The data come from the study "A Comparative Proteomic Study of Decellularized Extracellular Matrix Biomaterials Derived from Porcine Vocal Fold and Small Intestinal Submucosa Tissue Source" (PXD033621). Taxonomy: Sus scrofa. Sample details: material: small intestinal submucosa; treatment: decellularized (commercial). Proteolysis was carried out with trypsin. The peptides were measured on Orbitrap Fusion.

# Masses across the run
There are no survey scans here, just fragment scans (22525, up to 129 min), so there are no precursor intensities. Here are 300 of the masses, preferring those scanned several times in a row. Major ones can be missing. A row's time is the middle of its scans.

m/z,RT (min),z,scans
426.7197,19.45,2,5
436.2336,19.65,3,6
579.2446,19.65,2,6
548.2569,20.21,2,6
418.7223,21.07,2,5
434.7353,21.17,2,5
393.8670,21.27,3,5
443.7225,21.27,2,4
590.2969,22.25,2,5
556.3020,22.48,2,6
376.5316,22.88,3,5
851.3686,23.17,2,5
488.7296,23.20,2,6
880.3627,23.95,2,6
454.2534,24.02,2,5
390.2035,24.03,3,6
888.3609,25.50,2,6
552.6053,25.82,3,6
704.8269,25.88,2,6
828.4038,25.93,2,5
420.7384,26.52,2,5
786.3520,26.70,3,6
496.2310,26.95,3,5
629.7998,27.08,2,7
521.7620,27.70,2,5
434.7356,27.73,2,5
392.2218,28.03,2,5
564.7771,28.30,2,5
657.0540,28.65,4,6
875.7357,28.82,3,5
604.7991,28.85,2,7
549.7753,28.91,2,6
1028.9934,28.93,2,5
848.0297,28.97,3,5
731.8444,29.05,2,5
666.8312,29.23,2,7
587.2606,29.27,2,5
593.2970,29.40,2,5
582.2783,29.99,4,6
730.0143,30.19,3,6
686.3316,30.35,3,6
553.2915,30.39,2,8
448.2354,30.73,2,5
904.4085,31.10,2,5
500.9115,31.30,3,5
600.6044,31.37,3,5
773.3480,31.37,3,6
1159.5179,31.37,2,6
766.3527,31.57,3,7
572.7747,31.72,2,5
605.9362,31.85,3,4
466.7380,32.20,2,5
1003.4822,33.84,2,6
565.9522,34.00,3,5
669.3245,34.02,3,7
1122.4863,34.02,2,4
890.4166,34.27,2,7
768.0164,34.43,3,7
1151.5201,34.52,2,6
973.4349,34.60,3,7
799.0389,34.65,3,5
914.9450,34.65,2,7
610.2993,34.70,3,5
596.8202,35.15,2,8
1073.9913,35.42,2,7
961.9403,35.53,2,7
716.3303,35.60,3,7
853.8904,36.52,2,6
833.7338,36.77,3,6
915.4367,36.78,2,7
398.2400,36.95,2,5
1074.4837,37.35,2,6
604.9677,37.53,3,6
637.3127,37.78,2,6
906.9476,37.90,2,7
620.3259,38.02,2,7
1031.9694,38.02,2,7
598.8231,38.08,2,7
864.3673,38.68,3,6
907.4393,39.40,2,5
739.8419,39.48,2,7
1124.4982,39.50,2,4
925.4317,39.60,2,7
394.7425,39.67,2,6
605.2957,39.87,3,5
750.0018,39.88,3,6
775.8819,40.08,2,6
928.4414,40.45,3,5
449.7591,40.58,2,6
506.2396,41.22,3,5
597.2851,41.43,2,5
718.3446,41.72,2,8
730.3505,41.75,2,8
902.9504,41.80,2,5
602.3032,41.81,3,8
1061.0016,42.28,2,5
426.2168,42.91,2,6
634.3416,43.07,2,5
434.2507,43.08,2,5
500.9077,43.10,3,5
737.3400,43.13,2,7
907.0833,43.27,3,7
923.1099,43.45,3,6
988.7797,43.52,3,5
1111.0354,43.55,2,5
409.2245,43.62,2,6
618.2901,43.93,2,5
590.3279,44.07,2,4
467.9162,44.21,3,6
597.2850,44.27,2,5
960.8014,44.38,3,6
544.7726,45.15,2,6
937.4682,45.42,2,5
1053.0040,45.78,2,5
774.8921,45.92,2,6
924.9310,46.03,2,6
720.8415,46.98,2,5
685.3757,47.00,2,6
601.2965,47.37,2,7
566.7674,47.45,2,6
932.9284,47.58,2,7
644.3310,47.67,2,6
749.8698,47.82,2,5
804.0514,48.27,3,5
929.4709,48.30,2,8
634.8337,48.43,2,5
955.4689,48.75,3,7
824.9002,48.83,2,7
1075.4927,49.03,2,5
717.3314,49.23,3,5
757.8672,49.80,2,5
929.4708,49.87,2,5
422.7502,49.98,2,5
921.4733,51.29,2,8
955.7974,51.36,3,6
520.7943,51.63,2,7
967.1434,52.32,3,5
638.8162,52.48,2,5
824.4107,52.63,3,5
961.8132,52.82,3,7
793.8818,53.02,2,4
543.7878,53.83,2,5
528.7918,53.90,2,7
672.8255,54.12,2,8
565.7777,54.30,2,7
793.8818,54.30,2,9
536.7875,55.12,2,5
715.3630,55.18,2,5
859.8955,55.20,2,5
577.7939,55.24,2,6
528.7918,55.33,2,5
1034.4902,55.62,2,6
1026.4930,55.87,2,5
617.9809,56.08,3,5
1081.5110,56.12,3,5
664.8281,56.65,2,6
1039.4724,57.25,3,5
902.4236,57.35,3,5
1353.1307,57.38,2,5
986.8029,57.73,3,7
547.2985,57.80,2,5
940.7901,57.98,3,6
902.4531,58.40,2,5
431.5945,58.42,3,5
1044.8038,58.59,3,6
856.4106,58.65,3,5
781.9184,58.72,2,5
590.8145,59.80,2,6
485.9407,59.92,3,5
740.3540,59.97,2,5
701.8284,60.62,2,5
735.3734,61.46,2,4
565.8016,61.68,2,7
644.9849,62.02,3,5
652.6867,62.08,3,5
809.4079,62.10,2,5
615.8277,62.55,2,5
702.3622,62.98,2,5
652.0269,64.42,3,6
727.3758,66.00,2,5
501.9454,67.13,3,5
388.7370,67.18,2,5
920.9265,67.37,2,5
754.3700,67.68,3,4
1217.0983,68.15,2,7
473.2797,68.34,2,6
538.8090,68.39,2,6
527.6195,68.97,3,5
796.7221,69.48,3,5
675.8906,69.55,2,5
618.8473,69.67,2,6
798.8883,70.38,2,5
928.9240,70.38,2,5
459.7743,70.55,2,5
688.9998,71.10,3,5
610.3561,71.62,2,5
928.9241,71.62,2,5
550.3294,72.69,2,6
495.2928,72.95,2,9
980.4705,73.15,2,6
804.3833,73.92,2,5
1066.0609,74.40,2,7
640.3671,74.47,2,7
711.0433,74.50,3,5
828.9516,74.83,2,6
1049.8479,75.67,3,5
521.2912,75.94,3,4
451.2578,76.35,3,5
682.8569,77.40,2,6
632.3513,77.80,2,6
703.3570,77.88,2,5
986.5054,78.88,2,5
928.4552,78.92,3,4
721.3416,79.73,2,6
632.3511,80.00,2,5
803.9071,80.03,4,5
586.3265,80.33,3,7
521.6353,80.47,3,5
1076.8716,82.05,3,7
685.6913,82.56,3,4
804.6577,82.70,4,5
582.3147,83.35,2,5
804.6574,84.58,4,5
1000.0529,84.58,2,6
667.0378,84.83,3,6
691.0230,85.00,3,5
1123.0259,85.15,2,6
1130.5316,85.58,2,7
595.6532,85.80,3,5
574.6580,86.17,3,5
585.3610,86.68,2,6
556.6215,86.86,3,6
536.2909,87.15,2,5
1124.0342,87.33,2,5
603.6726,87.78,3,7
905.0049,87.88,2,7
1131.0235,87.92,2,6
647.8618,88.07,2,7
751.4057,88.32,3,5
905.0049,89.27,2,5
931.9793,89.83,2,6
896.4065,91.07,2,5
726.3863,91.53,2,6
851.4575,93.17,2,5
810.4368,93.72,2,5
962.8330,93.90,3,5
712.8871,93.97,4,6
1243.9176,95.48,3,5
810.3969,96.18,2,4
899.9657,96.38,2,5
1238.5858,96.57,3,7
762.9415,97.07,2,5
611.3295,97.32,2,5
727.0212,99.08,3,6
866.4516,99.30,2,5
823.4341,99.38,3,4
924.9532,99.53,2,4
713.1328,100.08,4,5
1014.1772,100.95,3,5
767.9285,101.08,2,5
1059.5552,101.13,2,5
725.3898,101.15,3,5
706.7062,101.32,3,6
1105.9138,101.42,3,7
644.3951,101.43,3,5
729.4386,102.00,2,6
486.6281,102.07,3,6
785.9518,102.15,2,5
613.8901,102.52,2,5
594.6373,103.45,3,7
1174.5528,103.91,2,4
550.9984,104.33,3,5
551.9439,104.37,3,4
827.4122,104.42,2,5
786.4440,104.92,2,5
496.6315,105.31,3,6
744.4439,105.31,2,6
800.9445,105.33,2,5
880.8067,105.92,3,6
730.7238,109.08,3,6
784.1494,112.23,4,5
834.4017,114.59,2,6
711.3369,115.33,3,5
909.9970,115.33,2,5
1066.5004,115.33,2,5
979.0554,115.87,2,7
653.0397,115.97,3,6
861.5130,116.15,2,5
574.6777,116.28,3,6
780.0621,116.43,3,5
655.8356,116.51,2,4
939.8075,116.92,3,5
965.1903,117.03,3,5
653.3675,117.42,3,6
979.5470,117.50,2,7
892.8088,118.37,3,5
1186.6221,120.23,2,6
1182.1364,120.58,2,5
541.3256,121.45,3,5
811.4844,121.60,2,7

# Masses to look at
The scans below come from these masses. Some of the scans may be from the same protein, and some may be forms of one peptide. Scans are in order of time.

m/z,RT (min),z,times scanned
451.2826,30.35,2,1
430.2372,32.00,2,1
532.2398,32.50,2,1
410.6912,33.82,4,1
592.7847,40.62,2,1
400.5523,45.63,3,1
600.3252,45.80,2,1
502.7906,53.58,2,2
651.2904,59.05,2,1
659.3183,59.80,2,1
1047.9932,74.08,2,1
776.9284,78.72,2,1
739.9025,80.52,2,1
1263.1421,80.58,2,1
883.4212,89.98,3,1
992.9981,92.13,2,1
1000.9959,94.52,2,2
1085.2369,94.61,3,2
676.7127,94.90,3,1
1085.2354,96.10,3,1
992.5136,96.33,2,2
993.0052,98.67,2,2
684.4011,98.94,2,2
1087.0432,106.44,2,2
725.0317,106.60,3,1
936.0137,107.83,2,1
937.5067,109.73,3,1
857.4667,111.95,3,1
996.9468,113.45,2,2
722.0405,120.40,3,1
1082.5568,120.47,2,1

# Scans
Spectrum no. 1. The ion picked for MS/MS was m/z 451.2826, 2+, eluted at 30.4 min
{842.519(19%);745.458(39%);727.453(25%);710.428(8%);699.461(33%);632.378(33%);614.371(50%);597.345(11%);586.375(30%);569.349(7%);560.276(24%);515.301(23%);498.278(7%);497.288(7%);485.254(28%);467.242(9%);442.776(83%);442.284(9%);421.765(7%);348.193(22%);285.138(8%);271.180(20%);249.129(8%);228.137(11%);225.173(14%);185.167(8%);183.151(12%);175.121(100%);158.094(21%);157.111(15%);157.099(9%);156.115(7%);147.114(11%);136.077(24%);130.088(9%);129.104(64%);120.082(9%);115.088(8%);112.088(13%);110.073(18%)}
Top hit: RLASSVLR, 99%
Source protein: Large ribosomal subunit protein eL19 (A0A8D1PHA0)
Assigned peaks: y1 175.12, p-NH3++ 442.78, b6 614.37, y7 745.46, y6 632.38, a7 699.46, a6 586.38, b7 727.45, b5 515.30, y1-NH3 158.09, y2-NH3 271.18, y1-H2O 157.11, imm R-NH3 112.09, b6-NH3 597.35, p-H2O++ 442.28, b7-NH3 710.43, b5-H2O 497.29, b5-NH3 498.28

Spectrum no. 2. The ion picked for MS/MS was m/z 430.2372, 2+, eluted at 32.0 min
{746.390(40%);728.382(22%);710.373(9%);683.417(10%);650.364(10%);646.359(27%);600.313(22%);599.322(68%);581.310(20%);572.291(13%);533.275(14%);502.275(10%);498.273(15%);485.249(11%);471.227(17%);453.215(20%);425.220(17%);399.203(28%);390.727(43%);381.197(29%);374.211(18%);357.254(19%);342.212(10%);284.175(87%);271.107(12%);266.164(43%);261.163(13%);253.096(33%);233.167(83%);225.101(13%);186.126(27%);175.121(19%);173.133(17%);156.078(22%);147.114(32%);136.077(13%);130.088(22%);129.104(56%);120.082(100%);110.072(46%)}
Top hit: IFTVDHK, 99%
Source protein: Complement C3 (C3, P01025)
Assigned peaks: imm F 120.08, y2 284.18, a2 233.17, y5 599.32, y1-H2O 129.10, imm H 110.07, y2-H2O 266.16, y6 746.39, int(DH) 253.10, y1 147.11, y3 399.20, y1-NH3 130.09, y6-H2O 728.38, y5-H2O 581.31, int(TVDH) 453.22, y4 498.27, b2 261.16, int(DH-CO) 225.10

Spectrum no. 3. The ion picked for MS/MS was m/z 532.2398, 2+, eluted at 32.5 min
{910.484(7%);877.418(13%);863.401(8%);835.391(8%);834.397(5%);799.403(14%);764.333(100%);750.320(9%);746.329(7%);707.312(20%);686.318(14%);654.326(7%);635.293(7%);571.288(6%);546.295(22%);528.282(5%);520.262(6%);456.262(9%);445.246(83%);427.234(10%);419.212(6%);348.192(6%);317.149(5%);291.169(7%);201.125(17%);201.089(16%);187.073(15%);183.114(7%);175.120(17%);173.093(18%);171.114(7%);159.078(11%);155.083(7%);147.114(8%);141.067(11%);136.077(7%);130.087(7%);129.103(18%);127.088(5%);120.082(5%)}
Top hit: ADIGC[Carboxymethyl]TPGSGK, 99%
Source protein: Complement C3 (C3, P01025)
Assigned peaks: y8 764.33, y5 445.25, y6 546.30, y7 707.31, y1-H2O 129.10, b2 187.07, y9 877.42, a2 159.08, y5-H2O 427.23, y1 147.11, y8-H2O 746.33, y1-NH3 130.09, int(PG) 155.08, int(IG) 171.11, y3 291.17, y4 348.19, y6-H2O 528.28, int(PG-CO) 127.09

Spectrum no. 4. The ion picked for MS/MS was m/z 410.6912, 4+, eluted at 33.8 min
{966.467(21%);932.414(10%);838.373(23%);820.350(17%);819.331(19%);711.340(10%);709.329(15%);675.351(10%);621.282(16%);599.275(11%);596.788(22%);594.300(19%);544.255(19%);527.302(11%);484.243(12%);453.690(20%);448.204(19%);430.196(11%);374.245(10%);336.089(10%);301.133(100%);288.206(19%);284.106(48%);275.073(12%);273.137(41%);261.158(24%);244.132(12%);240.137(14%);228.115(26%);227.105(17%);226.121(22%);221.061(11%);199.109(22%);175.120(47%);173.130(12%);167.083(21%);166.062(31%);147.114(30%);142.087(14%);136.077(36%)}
Top hit: FYHPEKEDGM[Dioxidation]LNK, 85%
Source protein: Complement C3 (C3, P01025)
Assigned peaks: imm Y 136.08, y1 147.11, y2 261.16, y7 838.37, y10++ 596.79, y8 966.47, y5 594.30, b3 448.20, y6 709.33, int(PEKE) 484.24, y2-NH3 244.13, b3-H2O 430.20, int(PEKED) 599.28, int(DGM[Dioxidation]) 336.09, y3 374.25

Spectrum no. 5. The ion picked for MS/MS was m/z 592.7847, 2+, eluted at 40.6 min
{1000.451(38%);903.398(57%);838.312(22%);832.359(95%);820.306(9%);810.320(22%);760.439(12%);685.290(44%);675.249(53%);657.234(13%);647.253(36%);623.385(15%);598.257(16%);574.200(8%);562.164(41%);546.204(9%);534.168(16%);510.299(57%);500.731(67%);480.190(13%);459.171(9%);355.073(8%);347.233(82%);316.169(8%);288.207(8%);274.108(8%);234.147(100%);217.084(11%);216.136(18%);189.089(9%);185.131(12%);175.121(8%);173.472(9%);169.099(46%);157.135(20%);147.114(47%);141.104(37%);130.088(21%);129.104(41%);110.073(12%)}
Top hit: IAPAFSSM[Dioxidation]SNK, 85%
Source protein: Thioredoxin-like protein 1 (A0A8D0WC53)
Assigned peaks: y7 832.36, y9++ 500.73, y8 903.40, y1 147.11, y6 685.29, y1-H2O 129.10, y9 1000.45, y1-NH3 130.09, a2 157.14, y5 598.26, b2 185.13, int(PAF) 316.17

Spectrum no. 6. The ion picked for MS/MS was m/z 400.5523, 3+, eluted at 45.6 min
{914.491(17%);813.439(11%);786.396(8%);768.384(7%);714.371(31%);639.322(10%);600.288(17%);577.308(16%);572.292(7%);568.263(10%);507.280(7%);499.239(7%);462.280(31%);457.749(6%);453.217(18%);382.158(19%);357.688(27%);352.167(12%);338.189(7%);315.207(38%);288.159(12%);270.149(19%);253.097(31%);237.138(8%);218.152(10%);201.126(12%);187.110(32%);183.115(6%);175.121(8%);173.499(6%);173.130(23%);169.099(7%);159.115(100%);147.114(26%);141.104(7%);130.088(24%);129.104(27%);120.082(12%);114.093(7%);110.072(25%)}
Top hit: VSVTVHDFPAK, 99%
Source protein: Complement C3 (C3, P01025)
Assigned peaks: a2 159.12, y3 315.21, b2 187.11, y6 714.37, y4 462.28, int(HD) 253.10, y1-H2O 129.10, y6++ 357.69, y1 147.11, imm H 110.07, y1-NH3 130.09, int(SVT-H2O) 270.15, int(TVHD) 453.22, y8 914.49, y5 577.31, y2-NH3 201.13, imm F 120.08, int(VHD) 352.17, int(SVT) 288.16, y7 813.44, y2 218.15, int(VH) 237.14, y9++ 507.28, int(TVH) 338.19, int(VHDF) 499.24, b2-H2O 169.10, y8++ 457.75

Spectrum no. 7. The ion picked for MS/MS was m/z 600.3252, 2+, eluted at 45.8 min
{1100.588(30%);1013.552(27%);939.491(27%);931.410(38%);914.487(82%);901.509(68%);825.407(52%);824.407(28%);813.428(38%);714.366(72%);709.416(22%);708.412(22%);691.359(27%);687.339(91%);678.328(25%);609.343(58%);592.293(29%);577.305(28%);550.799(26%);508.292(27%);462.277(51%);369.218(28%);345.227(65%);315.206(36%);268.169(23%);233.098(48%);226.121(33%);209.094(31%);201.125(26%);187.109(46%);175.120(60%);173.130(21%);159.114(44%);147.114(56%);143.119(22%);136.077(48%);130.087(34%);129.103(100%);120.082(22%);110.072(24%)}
The same neutral mass as scan 6, in a different charge state and at about the same time. The peaks in common include that scan's b2, y1, y3, y4, y5, y6, y7 and y8.
Top hit: VSVTVHDFPAK, 99%
Source protein: Complement C3 (C3, P01025)
Assigned peaks: y1-H2O 129.10, y8 914.49, y6 714.37, y1 147.11, y4 462.28, b2 187.11, a2 159.11, y7 813.43, y3 315.21, y1-NH3 130.09, y10 1100.59, b4-H2O 369.22, y5 577.31, y9 1013.55, y2-NH3 201.13, y10++ 550.80, imm H 110.07, b3-H2O 268.17, imm F 120.08

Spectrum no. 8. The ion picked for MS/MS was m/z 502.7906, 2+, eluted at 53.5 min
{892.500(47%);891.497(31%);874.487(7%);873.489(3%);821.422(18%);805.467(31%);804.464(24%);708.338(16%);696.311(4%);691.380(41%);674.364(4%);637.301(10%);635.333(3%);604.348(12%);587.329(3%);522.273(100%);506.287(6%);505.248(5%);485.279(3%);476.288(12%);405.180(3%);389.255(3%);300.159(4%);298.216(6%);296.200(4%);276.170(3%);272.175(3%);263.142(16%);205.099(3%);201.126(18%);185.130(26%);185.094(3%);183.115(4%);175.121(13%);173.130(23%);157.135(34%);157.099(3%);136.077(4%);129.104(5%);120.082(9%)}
Top hit: ISLSQSLTR, 99%
Source protein: Complement C3 (C3, P01025)
Assigned peaks: y6 691.38, y8 891.50, y7 804.46, a2 173.13, b2 201.13, y1 175.12, y4 476.29, y5 604.35, b3-H2O 296.20, b2-H2O 183.12, y8-H2O 873.49, y2 276.17, y3 389.26

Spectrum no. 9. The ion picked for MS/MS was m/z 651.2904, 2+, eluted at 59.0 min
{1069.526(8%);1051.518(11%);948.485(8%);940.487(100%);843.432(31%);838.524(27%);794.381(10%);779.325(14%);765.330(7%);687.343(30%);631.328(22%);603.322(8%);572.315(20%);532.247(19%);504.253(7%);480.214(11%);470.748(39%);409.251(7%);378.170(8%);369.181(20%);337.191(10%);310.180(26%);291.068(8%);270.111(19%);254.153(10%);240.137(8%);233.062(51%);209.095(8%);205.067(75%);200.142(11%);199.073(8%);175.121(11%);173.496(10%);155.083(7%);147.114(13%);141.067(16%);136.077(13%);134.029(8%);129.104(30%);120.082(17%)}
Top hit: AC[Carboxymethyl]EPGVDYVYK, 99%
Source protein: Complement C3 (C3, P01025)
Assigned peaks: y8 940.49, a2 205.07, b2 233.06, y8++ 470.75, y7 843.43, y5 687.34, y1-H2O 129.10, y2 310.18, int(PGVD) 369.18, y4 572.32, int(PGVDY) 532.25, imm Y 136.08, y1 147.11, y9-H2O 1051.52, int(PGV) 254.15, y9 1069.53, int(C[Carboxymethyl]E) 291.07, int(VDY) 378.17, y3 409.25, int(PG) 155.08

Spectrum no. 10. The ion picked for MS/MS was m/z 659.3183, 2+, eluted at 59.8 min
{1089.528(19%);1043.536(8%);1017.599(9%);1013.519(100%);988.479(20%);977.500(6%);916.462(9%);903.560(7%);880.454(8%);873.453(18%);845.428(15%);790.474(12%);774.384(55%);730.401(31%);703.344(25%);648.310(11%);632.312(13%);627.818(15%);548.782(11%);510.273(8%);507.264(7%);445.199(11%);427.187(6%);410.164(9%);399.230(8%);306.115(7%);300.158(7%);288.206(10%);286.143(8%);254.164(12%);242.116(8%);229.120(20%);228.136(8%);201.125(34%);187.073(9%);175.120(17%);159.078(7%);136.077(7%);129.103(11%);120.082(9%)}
Top hit: DLTDVAAQEAER, 99%
Source protein: Methylthioribose-1-phosphate isomerase (MRI1, A0A8D1Q6A0)
Assigned peaks: y7 774.38, a2 201.13, y6 703.34, y9 988.48, b2 229.12, y10 1089.53, y8 873.45, y1 175.12, y5 632.31, b4 445.20, int(DVA) 286.14, b4-H2O 427.19

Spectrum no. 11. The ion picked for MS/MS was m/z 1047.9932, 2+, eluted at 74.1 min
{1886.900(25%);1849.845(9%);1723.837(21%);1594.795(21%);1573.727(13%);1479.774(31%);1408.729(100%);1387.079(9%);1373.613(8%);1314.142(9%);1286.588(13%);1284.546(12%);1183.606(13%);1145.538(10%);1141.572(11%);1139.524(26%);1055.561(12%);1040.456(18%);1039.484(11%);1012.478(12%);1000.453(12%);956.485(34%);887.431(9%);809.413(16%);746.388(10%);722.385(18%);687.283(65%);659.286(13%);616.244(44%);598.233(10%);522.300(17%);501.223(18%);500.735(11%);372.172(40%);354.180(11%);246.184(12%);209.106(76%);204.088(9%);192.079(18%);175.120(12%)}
Top hit: AHYEDAPQQVFSAEFEVK, 99%
Source protein: Complement C3 (C3, P01025)
Assigned peaks: y12 1408.73, b2 209.11, b6 687.28, b5 616.24, b3 372.17, y8 956.49, y13 1479.77, b10 1139.52, y16 1886.90, y14 1594.80, y15 1723.84, b4 501.22, b9 1040.46, y6 722.39, y4 522.30, y7 809.41, y10 1183.61, b11 1286.59, a6 659.29, b14 1573.73, y9 1055.56, y2 246.18, y17++ 1012.48, p-NH3++ 1039.48, int(PQQ) 354.18, b5-H2O 598.23, b16 1849.85, b12 1373.61

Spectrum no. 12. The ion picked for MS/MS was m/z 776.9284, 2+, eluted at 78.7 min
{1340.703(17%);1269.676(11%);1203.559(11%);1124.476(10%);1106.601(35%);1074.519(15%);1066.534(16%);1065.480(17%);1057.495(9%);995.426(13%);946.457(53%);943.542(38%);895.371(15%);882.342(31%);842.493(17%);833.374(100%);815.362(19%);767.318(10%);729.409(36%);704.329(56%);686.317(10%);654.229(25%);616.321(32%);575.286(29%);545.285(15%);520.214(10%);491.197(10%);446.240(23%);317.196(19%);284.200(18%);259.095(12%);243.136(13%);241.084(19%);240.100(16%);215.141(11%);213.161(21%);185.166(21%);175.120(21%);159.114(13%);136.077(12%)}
Top hit: LVAYYTLIAANGQR, 99%
Source protein: Complement C3 (C3, P01025)
Assigned peaks: y9 943.54, y7 729.41, y10 1106.60, y6 616.32, y1 175.12, b2 213.16, a2 185.17, b3 284.20, y12 1340.70, y8 842.49, y5 545.29, imm Y 136.08, y11 1269.68

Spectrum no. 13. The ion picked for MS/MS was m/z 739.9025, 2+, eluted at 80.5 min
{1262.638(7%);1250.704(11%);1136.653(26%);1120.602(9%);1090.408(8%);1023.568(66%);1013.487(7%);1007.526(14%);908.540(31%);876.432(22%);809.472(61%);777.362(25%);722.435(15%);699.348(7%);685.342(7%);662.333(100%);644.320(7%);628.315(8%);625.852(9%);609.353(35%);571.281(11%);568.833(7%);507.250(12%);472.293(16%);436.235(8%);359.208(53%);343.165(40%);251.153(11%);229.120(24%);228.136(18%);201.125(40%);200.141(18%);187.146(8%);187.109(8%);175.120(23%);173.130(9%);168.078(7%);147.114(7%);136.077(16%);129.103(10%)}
Top hit: DLNLDVSIHLPSR, 99%
Source protein: Complement C3 (C3, P01025)
Assigned peaks: y9 1023.57, y7 809.47, y3 359.21, b3 343.17, a2 201.13, y5 609.35, y8 908.54, y10 1136.65, b2 229.12, y1 175.12, int(LN-CO) 200.14, int(LN) 228.14, y4 472.29, y6 722.44, b9 1007.53, b5 571.28, y11 1250.70, int(IH) 251.15, y11++ 625.85, b10 1120.60, int(VS) 187.11, y10++ 568.83

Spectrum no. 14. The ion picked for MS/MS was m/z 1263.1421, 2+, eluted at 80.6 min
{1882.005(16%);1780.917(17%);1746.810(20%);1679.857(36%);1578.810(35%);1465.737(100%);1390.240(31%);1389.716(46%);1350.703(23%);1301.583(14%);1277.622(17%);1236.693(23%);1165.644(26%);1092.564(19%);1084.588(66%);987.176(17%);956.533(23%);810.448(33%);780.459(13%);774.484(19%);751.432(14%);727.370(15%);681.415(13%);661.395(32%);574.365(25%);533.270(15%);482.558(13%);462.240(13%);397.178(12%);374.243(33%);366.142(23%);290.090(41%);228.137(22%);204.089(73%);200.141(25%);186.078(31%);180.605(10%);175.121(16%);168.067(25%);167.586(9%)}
Top hit: QVLSSETTTLN[Deamidated]NANNYLSTVNIK, 95%
Source protein: Complement C3 (C3, P01025)
Assigned peaks: y13 1465.74, y15 1679.86, y14 1578.81, y3 374.24, y6 661.40, y10 1165.64, a2 200.14, y5 574.37, y12 1350.70, b2 228.14, y7 774.48, y16 1780.92, y17 1882.01, b7-H2O 727.37

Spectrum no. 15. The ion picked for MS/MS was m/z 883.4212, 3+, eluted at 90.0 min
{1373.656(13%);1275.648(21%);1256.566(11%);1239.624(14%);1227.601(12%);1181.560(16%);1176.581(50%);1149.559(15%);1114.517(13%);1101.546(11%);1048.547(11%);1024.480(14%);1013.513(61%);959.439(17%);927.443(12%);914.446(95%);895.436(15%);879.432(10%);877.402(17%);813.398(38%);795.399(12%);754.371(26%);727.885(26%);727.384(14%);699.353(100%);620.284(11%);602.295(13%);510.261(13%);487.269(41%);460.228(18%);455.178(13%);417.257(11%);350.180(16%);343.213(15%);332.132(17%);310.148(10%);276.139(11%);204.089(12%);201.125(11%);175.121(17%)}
Top hit: FFKPAM[Dioxidation]PFDLM[Oxidation]VYVTNPDGSPAR, 55%; else FFKPAM[Dioxidation]P[Oxidation]FDLMVYVTNPDGSPAR, 30%
Source protein: Complement C3 (C3, P01025)
Assigned peaks (best match): y7 699.35, y9 914.45, y10 1013.51, y11 1176.58, y5 487.27, y8 813.40, b6 754.37, y12 1275.65, int(KPAM[Dioxidation]) 460.23, int(PAM[Dioxidation]) 332.13, y1 175.12, y7++ 350.18, y3 343.21, y6 602.30, b11 1373.66, int(PFDLM[Oxidation]) 620.28, int(VT) 201.13

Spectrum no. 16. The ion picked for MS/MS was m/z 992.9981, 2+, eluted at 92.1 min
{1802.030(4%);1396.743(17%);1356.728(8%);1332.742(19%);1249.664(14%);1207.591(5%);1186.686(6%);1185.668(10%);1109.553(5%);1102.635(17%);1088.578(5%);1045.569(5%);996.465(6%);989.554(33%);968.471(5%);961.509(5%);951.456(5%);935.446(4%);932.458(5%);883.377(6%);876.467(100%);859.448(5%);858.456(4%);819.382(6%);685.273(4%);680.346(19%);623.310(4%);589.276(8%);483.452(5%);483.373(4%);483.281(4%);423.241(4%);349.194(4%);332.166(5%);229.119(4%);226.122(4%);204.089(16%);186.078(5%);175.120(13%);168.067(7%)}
Top hit: LAM[Oxidation]QEFM[Oxidation]ILPVGAETFR, 99%
Source protein: phosphopyruvate hydratase (A0A4X1W8R1)
Assigned peaks: y8 876.47, y9 989.55, y12-CH4SO 1332.74, y6 680.35, y12 1396.74, y10 1102.64, y11 1249.66, y1 175.12, y11-CH4SO 1185.67, b5 589.28, b8 996.47, b7 883.38, b7-CH4SO 819.38, b9 1109.55, y8-NH3 859.45, a8 968.47, b3 332.17, b8-CH4SO 932.46, y8-H2O 858.46, y3 423.24

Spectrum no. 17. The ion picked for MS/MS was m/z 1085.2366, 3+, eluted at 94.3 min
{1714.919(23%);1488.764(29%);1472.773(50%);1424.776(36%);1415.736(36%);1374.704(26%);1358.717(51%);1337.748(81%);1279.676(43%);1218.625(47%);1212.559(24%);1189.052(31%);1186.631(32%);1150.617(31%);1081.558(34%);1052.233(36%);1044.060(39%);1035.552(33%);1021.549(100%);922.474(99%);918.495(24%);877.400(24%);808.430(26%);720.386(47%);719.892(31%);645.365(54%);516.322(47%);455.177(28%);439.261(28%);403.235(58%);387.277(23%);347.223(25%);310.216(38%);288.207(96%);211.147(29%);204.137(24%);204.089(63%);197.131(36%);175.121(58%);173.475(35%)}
Top hit: VPIIDGTGEATLSQGVLLN[Deamidated]GVHYSSVNDLVGK, 50%; else VPIIDGTGEATLSQ[Deamidated]GVLLNGVHYSSVNDLVGK, 35%
Source protein: Complement C3 (C3, P01025)
Assigned peaks (best match): y6 645.37, y27++ 1358.72, y29++ 1472.77, y11 1218.63, y25++ 1279.68, y20++ 1044.06, b3 310.22, b2 197.13, y31+++ 1052.23, y10 1081.56, y20-NH3++ 1035.55, y23++ 1186.63, int(PIID) 439.26, y13 1374.70, y2 204.14, y9 918.50

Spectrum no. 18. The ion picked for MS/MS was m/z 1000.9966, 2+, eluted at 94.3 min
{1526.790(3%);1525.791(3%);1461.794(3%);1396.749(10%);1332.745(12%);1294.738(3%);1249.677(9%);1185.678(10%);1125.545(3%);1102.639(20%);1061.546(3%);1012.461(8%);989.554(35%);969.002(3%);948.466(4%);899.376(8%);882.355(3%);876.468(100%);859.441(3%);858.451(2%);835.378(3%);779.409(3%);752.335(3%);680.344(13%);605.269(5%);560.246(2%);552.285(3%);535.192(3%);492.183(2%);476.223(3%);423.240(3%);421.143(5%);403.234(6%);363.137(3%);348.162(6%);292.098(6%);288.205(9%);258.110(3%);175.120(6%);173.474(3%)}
Relative to scan 16, this peptide measures about 16.00 Da heavier. Shared peaks include that scan's y1, y3, y6, y8, y9, y10, y11 and y12. Shifted by that mass: scan 16's b3 to 348.16, b5 to 605.27, b7 to 899.38, b8 to 1012.46, b9 to 1125.55.
Top hit: LAM[Dioxidation]QEFM[Oxidation]ILPVGAETFR, 90%
Source protein: phosphopyruvate hydratase (A0A4X1W8R1)
Assigned peaks: y8 876.47, y9 989.55, y10 1102.64, y6 680.34, y12-CH4SO 1332.75, y12 1396.75, y11-CH4SO 1185.68, y11 1249.68, b7 899.38, b8 1012.46, y1 175.12, b3 348.16, int(M[Dioxidation]Q) 292.10, int(M[Dioxidation]QE) 421.14, b5 605.27, b8-CH4SO 948.47, b6 752.34, y13 iso1 1526.79, y3 423.24, y13 1525.79, y4 552.29, y13-CH4SO 1461.79, b9-CH4SO 1061.55, b7-CH4SO 835.38, y8-NH3 859.44, int(AM[Dioxidation]Q) 363.14, b4 476.22, b7-NH3 882.36, b9 1125.55, y7 779.41, p-CH4SO++ 969.00, int(QE) 258.11, int(AM[Dioxidation]QE) 492.18, y8-H2O 858.45

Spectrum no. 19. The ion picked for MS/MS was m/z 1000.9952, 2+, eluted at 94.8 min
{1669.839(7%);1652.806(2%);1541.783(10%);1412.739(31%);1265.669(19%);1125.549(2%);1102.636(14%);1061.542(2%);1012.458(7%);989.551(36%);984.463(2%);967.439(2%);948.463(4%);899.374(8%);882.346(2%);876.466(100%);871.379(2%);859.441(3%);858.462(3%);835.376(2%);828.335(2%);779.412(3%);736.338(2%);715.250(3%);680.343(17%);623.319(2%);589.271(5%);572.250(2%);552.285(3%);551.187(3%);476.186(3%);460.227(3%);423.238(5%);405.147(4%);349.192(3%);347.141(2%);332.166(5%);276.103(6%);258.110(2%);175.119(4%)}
Same precursor as scan 18. A modification may sit on another residue here, which would move the fragments between the two sites. The peaks in common include that scan's y1, y3, y4, y6, y7, y8, y9 and y10.
Top hit: LAM[Oxidation]QEFM[Dioxidation]ILPVGAETFR, 90%
Source protein: phosphopyruvate hydratase (A0A4X1W8R1)
Assigned peaks: y8 876.47, y9 989.55, y12 1412.74, y11 1265.67, y6 680.34, y10 1102.64, y13 1541.78, b7 899.37, b8 1012.46, y14 1669.84, int(M[Oxidation]Q) 276.10, b5 589.27, y3 423.24, b3 332.17, y1 175.12, int(M[Oxidation]QE) 405.15, b8-CH4SO 948.46, y7 779.41, y4 552.29, int(AM[Oxidation]QE) 476.19, y8-NH3 859.44, y8-H2O 858.46, b4 460.23, int(AM[Oxidation]Q) 347.14, y14-NH3 1652.81, b7-CH4SO 835.38, a8 984.46, int(QE) 258.11, b9 1125.55, b6 736.34, b7-NH3 882.35, b9-CH4SO 1061.54, a7 871.38, b5-NH3 572.25, y5 623.32

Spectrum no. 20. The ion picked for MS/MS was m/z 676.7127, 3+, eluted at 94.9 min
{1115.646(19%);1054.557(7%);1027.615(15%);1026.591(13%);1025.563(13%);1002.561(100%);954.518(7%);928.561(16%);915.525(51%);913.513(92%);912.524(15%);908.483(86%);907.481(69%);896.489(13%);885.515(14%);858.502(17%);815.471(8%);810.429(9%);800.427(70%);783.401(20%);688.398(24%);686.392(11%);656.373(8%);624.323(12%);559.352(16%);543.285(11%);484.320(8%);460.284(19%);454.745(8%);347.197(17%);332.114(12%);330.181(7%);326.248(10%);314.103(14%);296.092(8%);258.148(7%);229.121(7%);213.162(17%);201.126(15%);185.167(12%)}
Top hit: KLELSDNIISGGLEVLAEK, 99%
Source protein: Acidic leucine-rich nuclear phosphoprotein 32 family member (ANP32E, A0A4X1SHE0)
Assigned peaks: y10 1002.56, b8 913.51, b7 800.43, y9 915.53, y6 688.40, b7-NH3 783.40, y4 460.28, y11 1115.65, y3 347.20, int(VL) 213.16, y8 858.50, y5 559.35, int(LS) 201.13, a8 885.52, b9 1026.59, b8-NH3 896.49, int(VL-CO) 185.17, b4 484.32, int(EV) 229.12, y2-H2O 258.15

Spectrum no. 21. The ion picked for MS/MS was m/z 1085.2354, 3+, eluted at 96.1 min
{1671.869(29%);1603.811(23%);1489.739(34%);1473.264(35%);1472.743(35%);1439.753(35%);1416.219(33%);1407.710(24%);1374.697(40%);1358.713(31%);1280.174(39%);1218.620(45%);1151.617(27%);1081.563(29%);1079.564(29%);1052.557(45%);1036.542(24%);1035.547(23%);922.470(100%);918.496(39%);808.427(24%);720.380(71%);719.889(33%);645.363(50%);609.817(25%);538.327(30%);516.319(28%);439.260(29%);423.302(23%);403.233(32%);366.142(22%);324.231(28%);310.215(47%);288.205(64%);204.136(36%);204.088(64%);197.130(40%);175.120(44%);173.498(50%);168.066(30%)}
Top hit: VPIIDGTGEATLSQGVLLN[Deamidated]GVHYSSVNDLVGK, 90%
Source protein: Complement C3 (C3, P01025)
Assigned peaks: y6 645.36, b3 310.22, y11 1218.62, b2 197.13, y13 1374.70, y9 918.50, y2 204.14, b15 1439.75, y14 1489.74, y28++ 1416.22, y27++ 1358.71, b5 538.33, y10 1081.56, int(PIID) 439.26, p-NH3+++ 1079.56, int(PII) 324.23, y11++ 609.82, b11-H2O 1036.54, y28-NH3++ 1407.71, y20-NH3++ 1035.55, b4 423.30

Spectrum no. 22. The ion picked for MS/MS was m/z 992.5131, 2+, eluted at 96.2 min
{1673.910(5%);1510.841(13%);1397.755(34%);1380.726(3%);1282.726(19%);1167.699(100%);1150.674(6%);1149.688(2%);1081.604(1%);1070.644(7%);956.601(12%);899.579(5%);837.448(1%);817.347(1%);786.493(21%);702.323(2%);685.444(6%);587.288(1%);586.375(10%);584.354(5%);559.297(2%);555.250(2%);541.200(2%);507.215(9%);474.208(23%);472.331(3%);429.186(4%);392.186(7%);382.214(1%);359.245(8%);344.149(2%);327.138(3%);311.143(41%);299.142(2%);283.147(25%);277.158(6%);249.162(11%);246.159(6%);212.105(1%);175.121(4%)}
Top hit: FYYIDDPNGLTVNIIAR, 99%
Source protein: Complement C3 (C3, P01025)
Assigned peaks: y11 1167.70, b2 311.14, y13 1397.76, a2 283.15, b3 474.21, y7 786.49, y12 1282.73, y14 1510.84, y9 956.60, int(YI-CO) 249.16, y5 586.38, int(YIDD) 507.22, y3 359.25, y10 1070.64, int(YID) 392.19, y11-NH3 1150.67, y6 685.44, y2 246.16, int(YI) 277.16, y8 899.58, y15 1673.91, y11++ 584.35, y1 175.12, int(YY) 327.14, y4 472.33, y13-NH3 1380.73, int(YY-CO) 299.14, a4 559.30, b5 702.32, y11-H2O 1149.69, int(IDD) 344.15, int(YYID) 555.25, b4 587.29, b6 817.35, int(PN) 212.11, int(PNGL) 382.21

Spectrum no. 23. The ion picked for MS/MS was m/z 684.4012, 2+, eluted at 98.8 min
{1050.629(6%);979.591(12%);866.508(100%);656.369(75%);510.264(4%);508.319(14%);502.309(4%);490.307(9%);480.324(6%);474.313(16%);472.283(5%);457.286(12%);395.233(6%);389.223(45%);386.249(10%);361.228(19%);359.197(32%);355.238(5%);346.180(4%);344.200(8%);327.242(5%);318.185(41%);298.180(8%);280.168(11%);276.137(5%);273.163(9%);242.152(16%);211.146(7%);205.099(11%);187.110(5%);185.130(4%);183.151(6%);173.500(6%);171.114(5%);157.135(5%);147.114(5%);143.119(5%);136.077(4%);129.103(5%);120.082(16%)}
Top hit: FGLAIPIPSLPDK, 99%
Source protein: Sorting nexin 9 (A0A8D1LQ44)
Assigned peaks: y8 866.51, y6 656.37, b4 389.22, b3 318.19, y3 359.20, a4 361.23, int(GLA) 242.15, imm F 120.08, a5 474.31, int(PIPSL) 508.32, y9 979.59, int(IPS-H2O) 280.17, b2 205.10, int(IPS) 298.18, int(IP) 211.15, y10 1050.63, int(IP-CO) 183.15, int(PIPS) 395.23, y4 472.28, int(GLAI) 355.24, y1 147.11, int(GL) 171.11, int(LA-CO) 157.14, y1-H2O 129.10, int(GL-CO) 143.12, int(LA) 185.13, int(PSLPD) 510.26, b5 502.31

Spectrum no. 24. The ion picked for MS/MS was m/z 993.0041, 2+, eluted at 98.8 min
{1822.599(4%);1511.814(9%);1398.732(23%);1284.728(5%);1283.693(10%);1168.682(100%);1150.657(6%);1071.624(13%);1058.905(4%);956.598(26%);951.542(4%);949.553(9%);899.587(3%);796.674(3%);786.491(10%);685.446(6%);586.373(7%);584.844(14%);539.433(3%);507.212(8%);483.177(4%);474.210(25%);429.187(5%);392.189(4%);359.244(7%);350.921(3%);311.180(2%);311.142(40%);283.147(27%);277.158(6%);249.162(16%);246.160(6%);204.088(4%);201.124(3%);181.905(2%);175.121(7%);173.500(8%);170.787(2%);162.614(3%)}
Against scan 22, this peptide measures about 0.98 Da heavier. The peaks in common include scan 22's y1, y2, y3, y5, y6, y7, y8 and y9. Shifted by that mass, divided by the ion's charge: scan 22's y10 to 1071.62, y11 to 1168.68, y11++ to 584.84, y13 to 1398.73, y14 to 1511.81.
Top hit: FYYIDDPN[Deamidated]GLTVNIIAR, 99%
Source protein: Complement C3 (C3, P01025)
Assigned peaks: y11 1168.68, b2 311.14, a2 283.15, y9 956.60, b3 474.21, y13 1398.73, int(YI-CO) 249.16, y11++ 584.84, y10 1071.62, y7 786.49, y14 1511.81, int(YIDD) 507.21, y3 359.24, y5 586.37, y1 175.12, y11-H2O 1150.66, int(YI) 277.16, y2 246.16, y6 685.45, int(YID) 392.19, y8 899.59, int(TV) 201.12

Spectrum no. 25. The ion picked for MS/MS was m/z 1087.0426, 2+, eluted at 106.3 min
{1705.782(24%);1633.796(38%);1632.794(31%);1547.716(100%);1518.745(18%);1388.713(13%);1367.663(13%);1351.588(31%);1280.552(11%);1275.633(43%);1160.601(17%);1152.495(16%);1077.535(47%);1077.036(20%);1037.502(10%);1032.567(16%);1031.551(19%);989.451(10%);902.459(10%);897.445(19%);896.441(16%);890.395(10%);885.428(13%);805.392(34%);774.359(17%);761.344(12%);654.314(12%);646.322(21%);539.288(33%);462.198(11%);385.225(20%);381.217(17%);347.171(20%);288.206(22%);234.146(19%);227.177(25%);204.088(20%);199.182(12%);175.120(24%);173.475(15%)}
Top hit: ILLQGTPVAQM[Dioxidation]VEDAIDGDR, 90%
Source protein: Complement C3 (C3, P01025)
Assigned peaks: y14 1547.72, y12 1351.59, b2 227.18, y1 175.12, y16 1705.78, y6 646.32, y3 347.17, y14++ 774.36, y10 1152.50, y7 761.34, a2 199.18, y11 1280.55, y4 462.20, y8 890.40, y9 989.45

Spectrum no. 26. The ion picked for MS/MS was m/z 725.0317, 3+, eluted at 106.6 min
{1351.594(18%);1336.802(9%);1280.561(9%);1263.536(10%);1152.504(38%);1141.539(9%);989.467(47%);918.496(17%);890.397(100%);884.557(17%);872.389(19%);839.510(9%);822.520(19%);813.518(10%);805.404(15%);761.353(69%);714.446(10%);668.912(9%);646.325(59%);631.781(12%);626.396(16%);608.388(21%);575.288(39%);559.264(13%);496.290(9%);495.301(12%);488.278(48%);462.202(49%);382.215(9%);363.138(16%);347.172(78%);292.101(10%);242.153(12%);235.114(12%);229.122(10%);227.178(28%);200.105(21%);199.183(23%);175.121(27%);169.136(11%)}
Same neutral mass as scan 25, at another charge and at about the same time. Shared peaks include scan 25's y4, y6, y7, y8, y9, y10, y11 and y12.
Top hit: ILLQGTPVAQM[Dioxidation]VEDAIDGDR, 90%
Source protein: Complement C3 (C3, P01025)
Assigned peaks: y8 890.40, y3 347.17, y7 761.35, y6 646.33, y4 462.20, y9 989.47, y5 575.29, y10 1152.50, b2 227.18, y1 175.12, a2 199.18, b6-H2O 608.39, int(AQ) 200.11, y8-H2O 872.39, b8 822.52, y12 1351.59, b6 626.40, int(AQM[Dioxidation]) 363.14, int(PVAQM[Dioxidation]) 559.26, int(LQ) 242.15, y11-H2O++ 631.78, int(QM[Dioxidation]) 292.10, y11-NH3 1263.54, int(VE) 229.12, y11 1280.56

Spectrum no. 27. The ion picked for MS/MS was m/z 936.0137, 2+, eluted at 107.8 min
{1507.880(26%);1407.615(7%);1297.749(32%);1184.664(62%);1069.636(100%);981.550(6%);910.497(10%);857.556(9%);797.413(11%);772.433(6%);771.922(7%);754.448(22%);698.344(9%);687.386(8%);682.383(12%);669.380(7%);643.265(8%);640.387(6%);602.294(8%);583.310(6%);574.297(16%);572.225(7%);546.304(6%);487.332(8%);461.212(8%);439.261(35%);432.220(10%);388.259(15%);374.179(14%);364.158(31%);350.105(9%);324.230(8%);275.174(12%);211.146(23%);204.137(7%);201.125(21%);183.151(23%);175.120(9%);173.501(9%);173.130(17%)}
Top hit: SLM[Dioxidation]PLLDPDSGLLVLAGK, 90%
Source protein: Coronin (A0A8D0PFH0)
Assigned peaks: y11 1069.64, y12 1184.66, int(PLLD) 439.26, y13 1297.75, b3 364.16, y15 1507.88, int(PL) 211.15, int(PL-CO) 183.15, y15++ 754.45, b2 201.13, a2 173.13, b5 574.30, y4 388.26, int(LM[Dioxidation]P) 374.18, y3 275.17, y9 857.56, b4 461.21, b6 687.39, y5 487.33, int(PLL) 324.23, y2 204.14, a5 546.30

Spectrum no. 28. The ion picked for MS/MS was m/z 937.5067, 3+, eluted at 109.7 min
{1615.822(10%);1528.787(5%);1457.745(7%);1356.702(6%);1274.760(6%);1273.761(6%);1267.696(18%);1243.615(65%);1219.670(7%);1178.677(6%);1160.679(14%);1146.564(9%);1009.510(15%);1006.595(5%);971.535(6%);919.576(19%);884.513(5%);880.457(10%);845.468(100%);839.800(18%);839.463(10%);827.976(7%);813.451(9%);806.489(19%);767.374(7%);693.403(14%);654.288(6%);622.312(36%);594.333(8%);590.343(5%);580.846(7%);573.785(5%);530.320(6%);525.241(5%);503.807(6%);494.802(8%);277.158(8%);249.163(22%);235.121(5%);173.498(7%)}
Top hit: YLPPATQVVLISATLPHEILEM[Dioxidation]TNK, 40%
Source protein: Eukaryotic initiation factor 4A-III (EIF4A3, A6M931), if the peptide is right
Assigned peaks: y23+++ 845.47, y10 1243.62, y10++ 622.31, a2 249.16, y23++ 1267.70, y8 1009.51, y14 1615.82, y7 880.46, y9 1146.56, int(PPATQV) 594.33, b2 277.16, y12 1457.75, y6 767.37, y5 654.29, y11 1356.70, y13 1528.79, y9++ 573.79, int(PH) 235.12, y4 525.24

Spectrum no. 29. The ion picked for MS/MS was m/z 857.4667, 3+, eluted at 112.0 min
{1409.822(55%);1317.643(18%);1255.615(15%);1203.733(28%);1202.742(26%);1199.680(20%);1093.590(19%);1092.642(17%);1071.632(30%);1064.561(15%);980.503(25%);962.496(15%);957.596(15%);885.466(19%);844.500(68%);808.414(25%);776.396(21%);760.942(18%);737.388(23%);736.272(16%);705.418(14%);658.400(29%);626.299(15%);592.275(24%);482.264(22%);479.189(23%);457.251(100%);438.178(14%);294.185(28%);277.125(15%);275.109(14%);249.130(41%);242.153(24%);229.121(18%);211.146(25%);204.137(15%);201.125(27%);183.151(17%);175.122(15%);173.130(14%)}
Top hit: M[Dioxidation]ISDLLASGIQPLQNLSVLNQVGK, 40%
Source protein: maleylacetoacetate isomerase (GSTZ1, A0A8D1MYG3), if the peptide is right
Assigned peaks: y8 844.50, y13 1409.82, a2 249.13, y10 1071.63, y6 658.40, b5 592.28, b4 479.19, b7 776.40, y11 1199.68, y14-NH3++ 760.94, b2 277.13, y2 204.14, y9 957.60, y13++ 705.42

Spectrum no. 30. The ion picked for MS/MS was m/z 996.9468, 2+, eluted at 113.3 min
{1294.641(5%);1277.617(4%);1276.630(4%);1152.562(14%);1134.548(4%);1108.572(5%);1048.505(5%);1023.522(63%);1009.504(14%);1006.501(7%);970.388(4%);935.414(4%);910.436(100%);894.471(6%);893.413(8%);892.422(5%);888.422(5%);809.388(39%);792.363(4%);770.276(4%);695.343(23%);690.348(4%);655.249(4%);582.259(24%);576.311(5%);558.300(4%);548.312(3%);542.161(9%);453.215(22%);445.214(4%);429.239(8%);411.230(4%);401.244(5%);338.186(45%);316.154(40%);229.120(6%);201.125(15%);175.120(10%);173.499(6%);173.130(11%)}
Top hit: SLDLFNC[Trioxidation]EITNLEDYR, 90%
Source protein: Acidic leucine-rich nuclear phosphoprotein 32 family member (ANP32E, A0A4X1SHE0)
Assigned peaks: y7 910.44, y8 1023.52, y2 338.19, b3 316.15, y6 809.39, y4 582.26, y5 695.34, y3 453.22, b2 201.13, y9 1152.56, a2 173.13, y1 175.12, int(FNC[Trioxidation]E) 542.16, b4 429.24, y7-NH3 893.41, y8-NH3 1006.50, int(LD) 229.12, y7-H2O 892.42, a4 401.24, b5 576.31, y6-NH3 792.36, b5-H2O 558.30, b8 970.39, b6 690.35, b4-H2O 411.23, y9-H2O 1134.55, a5 548.31

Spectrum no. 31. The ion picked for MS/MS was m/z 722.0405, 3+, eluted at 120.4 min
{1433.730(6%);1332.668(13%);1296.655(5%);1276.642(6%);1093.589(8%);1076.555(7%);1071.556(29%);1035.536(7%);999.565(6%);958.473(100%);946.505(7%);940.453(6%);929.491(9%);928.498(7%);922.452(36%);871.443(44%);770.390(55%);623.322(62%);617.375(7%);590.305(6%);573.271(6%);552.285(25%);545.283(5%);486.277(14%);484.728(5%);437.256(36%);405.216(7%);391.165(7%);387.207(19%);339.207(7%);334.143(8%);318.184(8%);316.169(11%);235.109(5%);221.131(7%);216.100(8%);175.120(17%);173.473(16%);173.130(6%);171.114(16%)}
Top hit: AVFSVLNTGGFLSTFADYVR, 99%
Source protein: Mas-related G-protein coupled receptor member F (MRGPRF, A0A287AYM9)
Assigned peaks: y8 958.47, y5 623.32, y6 770.39, y7 871.44, y3 437.26, y9 1071.56, y4 552.29, b4-H2O 387.21, y1 175.12, b2 171.11, b5-H2O 486.28, y12 1332.67, b10-NH3 929.49, int(FAD) 334.14, b3 318.18, b11 1093.59, int(NT) 216.10, b4 405.22, b11-NH3 1076.56, b10-H2O 928.50, b6 617.38, b10 946.51, y13 1433.73, y8-H2O 940.45, int(FS) 235.11

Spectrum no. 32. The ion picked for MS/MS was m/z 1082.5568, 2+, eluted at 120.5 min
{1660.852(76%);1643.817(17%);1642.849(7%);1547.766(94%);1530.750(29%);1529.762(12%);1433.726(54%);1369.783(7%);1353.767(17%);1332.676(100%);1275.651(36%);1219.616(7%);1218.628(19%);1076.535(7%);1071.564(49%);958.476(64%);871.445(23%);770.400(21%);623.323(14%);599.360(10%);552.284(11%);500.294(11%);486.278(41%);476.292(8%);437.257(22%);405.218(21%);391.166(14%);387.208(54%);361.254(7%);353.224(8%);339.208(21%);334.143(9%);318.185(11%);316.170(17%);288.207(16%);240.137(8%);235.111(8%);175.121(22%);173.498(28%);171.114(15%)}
The same neutral mass as scan 31, in a different charge state and at about the same time. Recurring here: that scan's y4, y5, y6, y7, y8, y9, y12 and y13.
Top hit: AVFSVLNTGGFLSTFADYVR, 99%
Source protein: Mas-related G-protein coupled receptor member F (MRGPRF, A0A287AYM9)
Assigned peaks: y12 1332.68, y14 1547.77, y15 1660.85, y8 958.48, b4-H2O 387.21, y13 1433.73, y9 1071.56, b5-H2O 486.28, y11 1275.65, y14-NH3 1530.75, y7 871.45, y3 437.26, y1 175.12, b4 405.22, y6 770.40, y10 1218.63, y15-NH3 1643.82, b2 171.11, y5 623.32, y14-H2O 1529.76, y4 552.28, b3 318.19, b6-H2O 599.36, int(FAD) 334.14, int(FS) 235.11, y15-H2O 1642.85

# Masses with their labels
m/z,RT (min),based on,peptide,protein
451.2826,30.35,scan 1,RLASSVLR,Large ribosomal subunit protein eL19 (A0A8D1PHA0)
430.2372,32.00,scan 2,IFTVDHK,C3
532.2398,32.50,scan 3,ADIGC[Carboxymethyl]TPGSGK,C3
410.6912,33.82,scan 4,FYHPEKEDGM[Dioxidation]LNK,C3
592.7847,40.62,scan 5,IAPAFSSM[Dioxidation]SNK,Thioredoxin-like protein 1 (A0A8D0WC53)
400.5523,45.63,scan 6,VSVTVHDFPAK,C3
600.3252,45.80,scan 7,VSVTVHDFPAK,C3
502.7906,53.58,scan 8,ISLSQSLTR,C3
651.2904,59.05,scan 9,AC[Carboxymethyl]EPGVDYVYK,C3
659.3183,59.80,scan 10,DLTDVAAQEAER,MRI1
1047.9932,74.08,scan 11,AHYEDAPQQVFSAEFEVK,C3
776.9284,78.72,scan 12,LVAYYTLIAANGQR,C3
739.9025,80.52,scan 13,DLNLDVSIHLPSR,C3
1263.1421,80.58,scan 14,QVLSSETTTLN[Deamidated]NANNYLSTVNIK,C3
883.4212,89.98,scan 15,FFKPAM[Dioxidation]PFDLM[Oxidation]VYVTNPDGSPAR (site uncertain),C3
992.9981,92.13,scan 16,LAM[Oxidation]QEFM[Oxidation]ILPVGAETFR,phosphopyruvate hydratase (A0A4X1W8R1)
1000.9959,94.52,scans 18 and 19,LAM[Oxidation]QEFM[Dioxidation]ILPVGAETFR,phosphopyruvate hydratase (A0A4X1W8R1)
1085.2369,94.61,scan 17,VPIIDGTGEATLSQGVLLN[Deamidated]GVHYSSVNDLVGK (site uncertain),C3
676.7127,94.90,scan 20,KLELSDNIISGGLEVLAEK,ANP32E
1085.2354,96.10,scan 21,VPIIDGTGEATLSQGVLLN[Deamidated]GVHYSSVNDLVGK,C3
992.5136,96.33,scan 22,FYYIDDPNGLTVNIIAR,C3
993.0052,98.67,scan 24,FYYIDDPN[Deamidated]GLTVNIIAR,C3
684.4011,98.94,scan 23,FGLAIPIPSLPDK,Sorting nexin 9 (A0A8D1LQ44)
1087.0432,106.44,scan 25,ILLQGTPVAQM[Dioxidation]VEDAIDGDR,C3
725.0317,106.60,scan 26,ILLQGTPVAQM[Dioxidation]VEDAIDGDR,C3
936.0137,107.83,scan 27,SLM[Dioxidation]PLLDPDSGLLVLAGK,Coronin (A0A8D0PFH0)
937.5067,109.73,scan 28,YLPPATQVVLISATLPHEILEM[Dioxidation]TNK (only a guess),"EIF4A3, if the peptide is right"
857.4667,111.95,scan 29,M[Dioxidation]ISDLLASGIQPLQNLSVLNQVGK (only a guess),"GSTZ1, if the peptide is right"
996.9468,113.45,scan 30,SLDLFNC[Trioxidation]EITNLEDYR,ANP32E
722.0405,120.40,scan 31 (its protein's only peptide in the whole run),AVFSVLNTGGFLSTFADYVR,MRGPRF (rests on one peptide)
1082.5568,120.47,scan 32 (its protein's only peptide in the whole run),AVFSVLNTGGFLSTFADYVR,MRGPRF (rests on one peptide)

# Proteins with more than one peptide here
- Scans 2, 3, 4, 6, 7, 8, 9, 11, 12, 13, 14, 15, 17, 21, 22, 24, 25 and 26: 14 peptides of Complement C3 (C3, P01025). These scans cover residues 55-65, 67-89, 148-154, 207-224, 241-257, 281-321, 362-384, 529-542, 621-631, 978-997, 1289-1301, 1490-1502 and 1534-1544 of its 1661 residues.
- Scans 20 and 30: 2 peptides of Acidic leucine-rich nuclear phosphoprotein 32 family member (ANP32E, A0A4X1SHE0). These scans cover residues 68-86 and 117-132 of its 264 residues.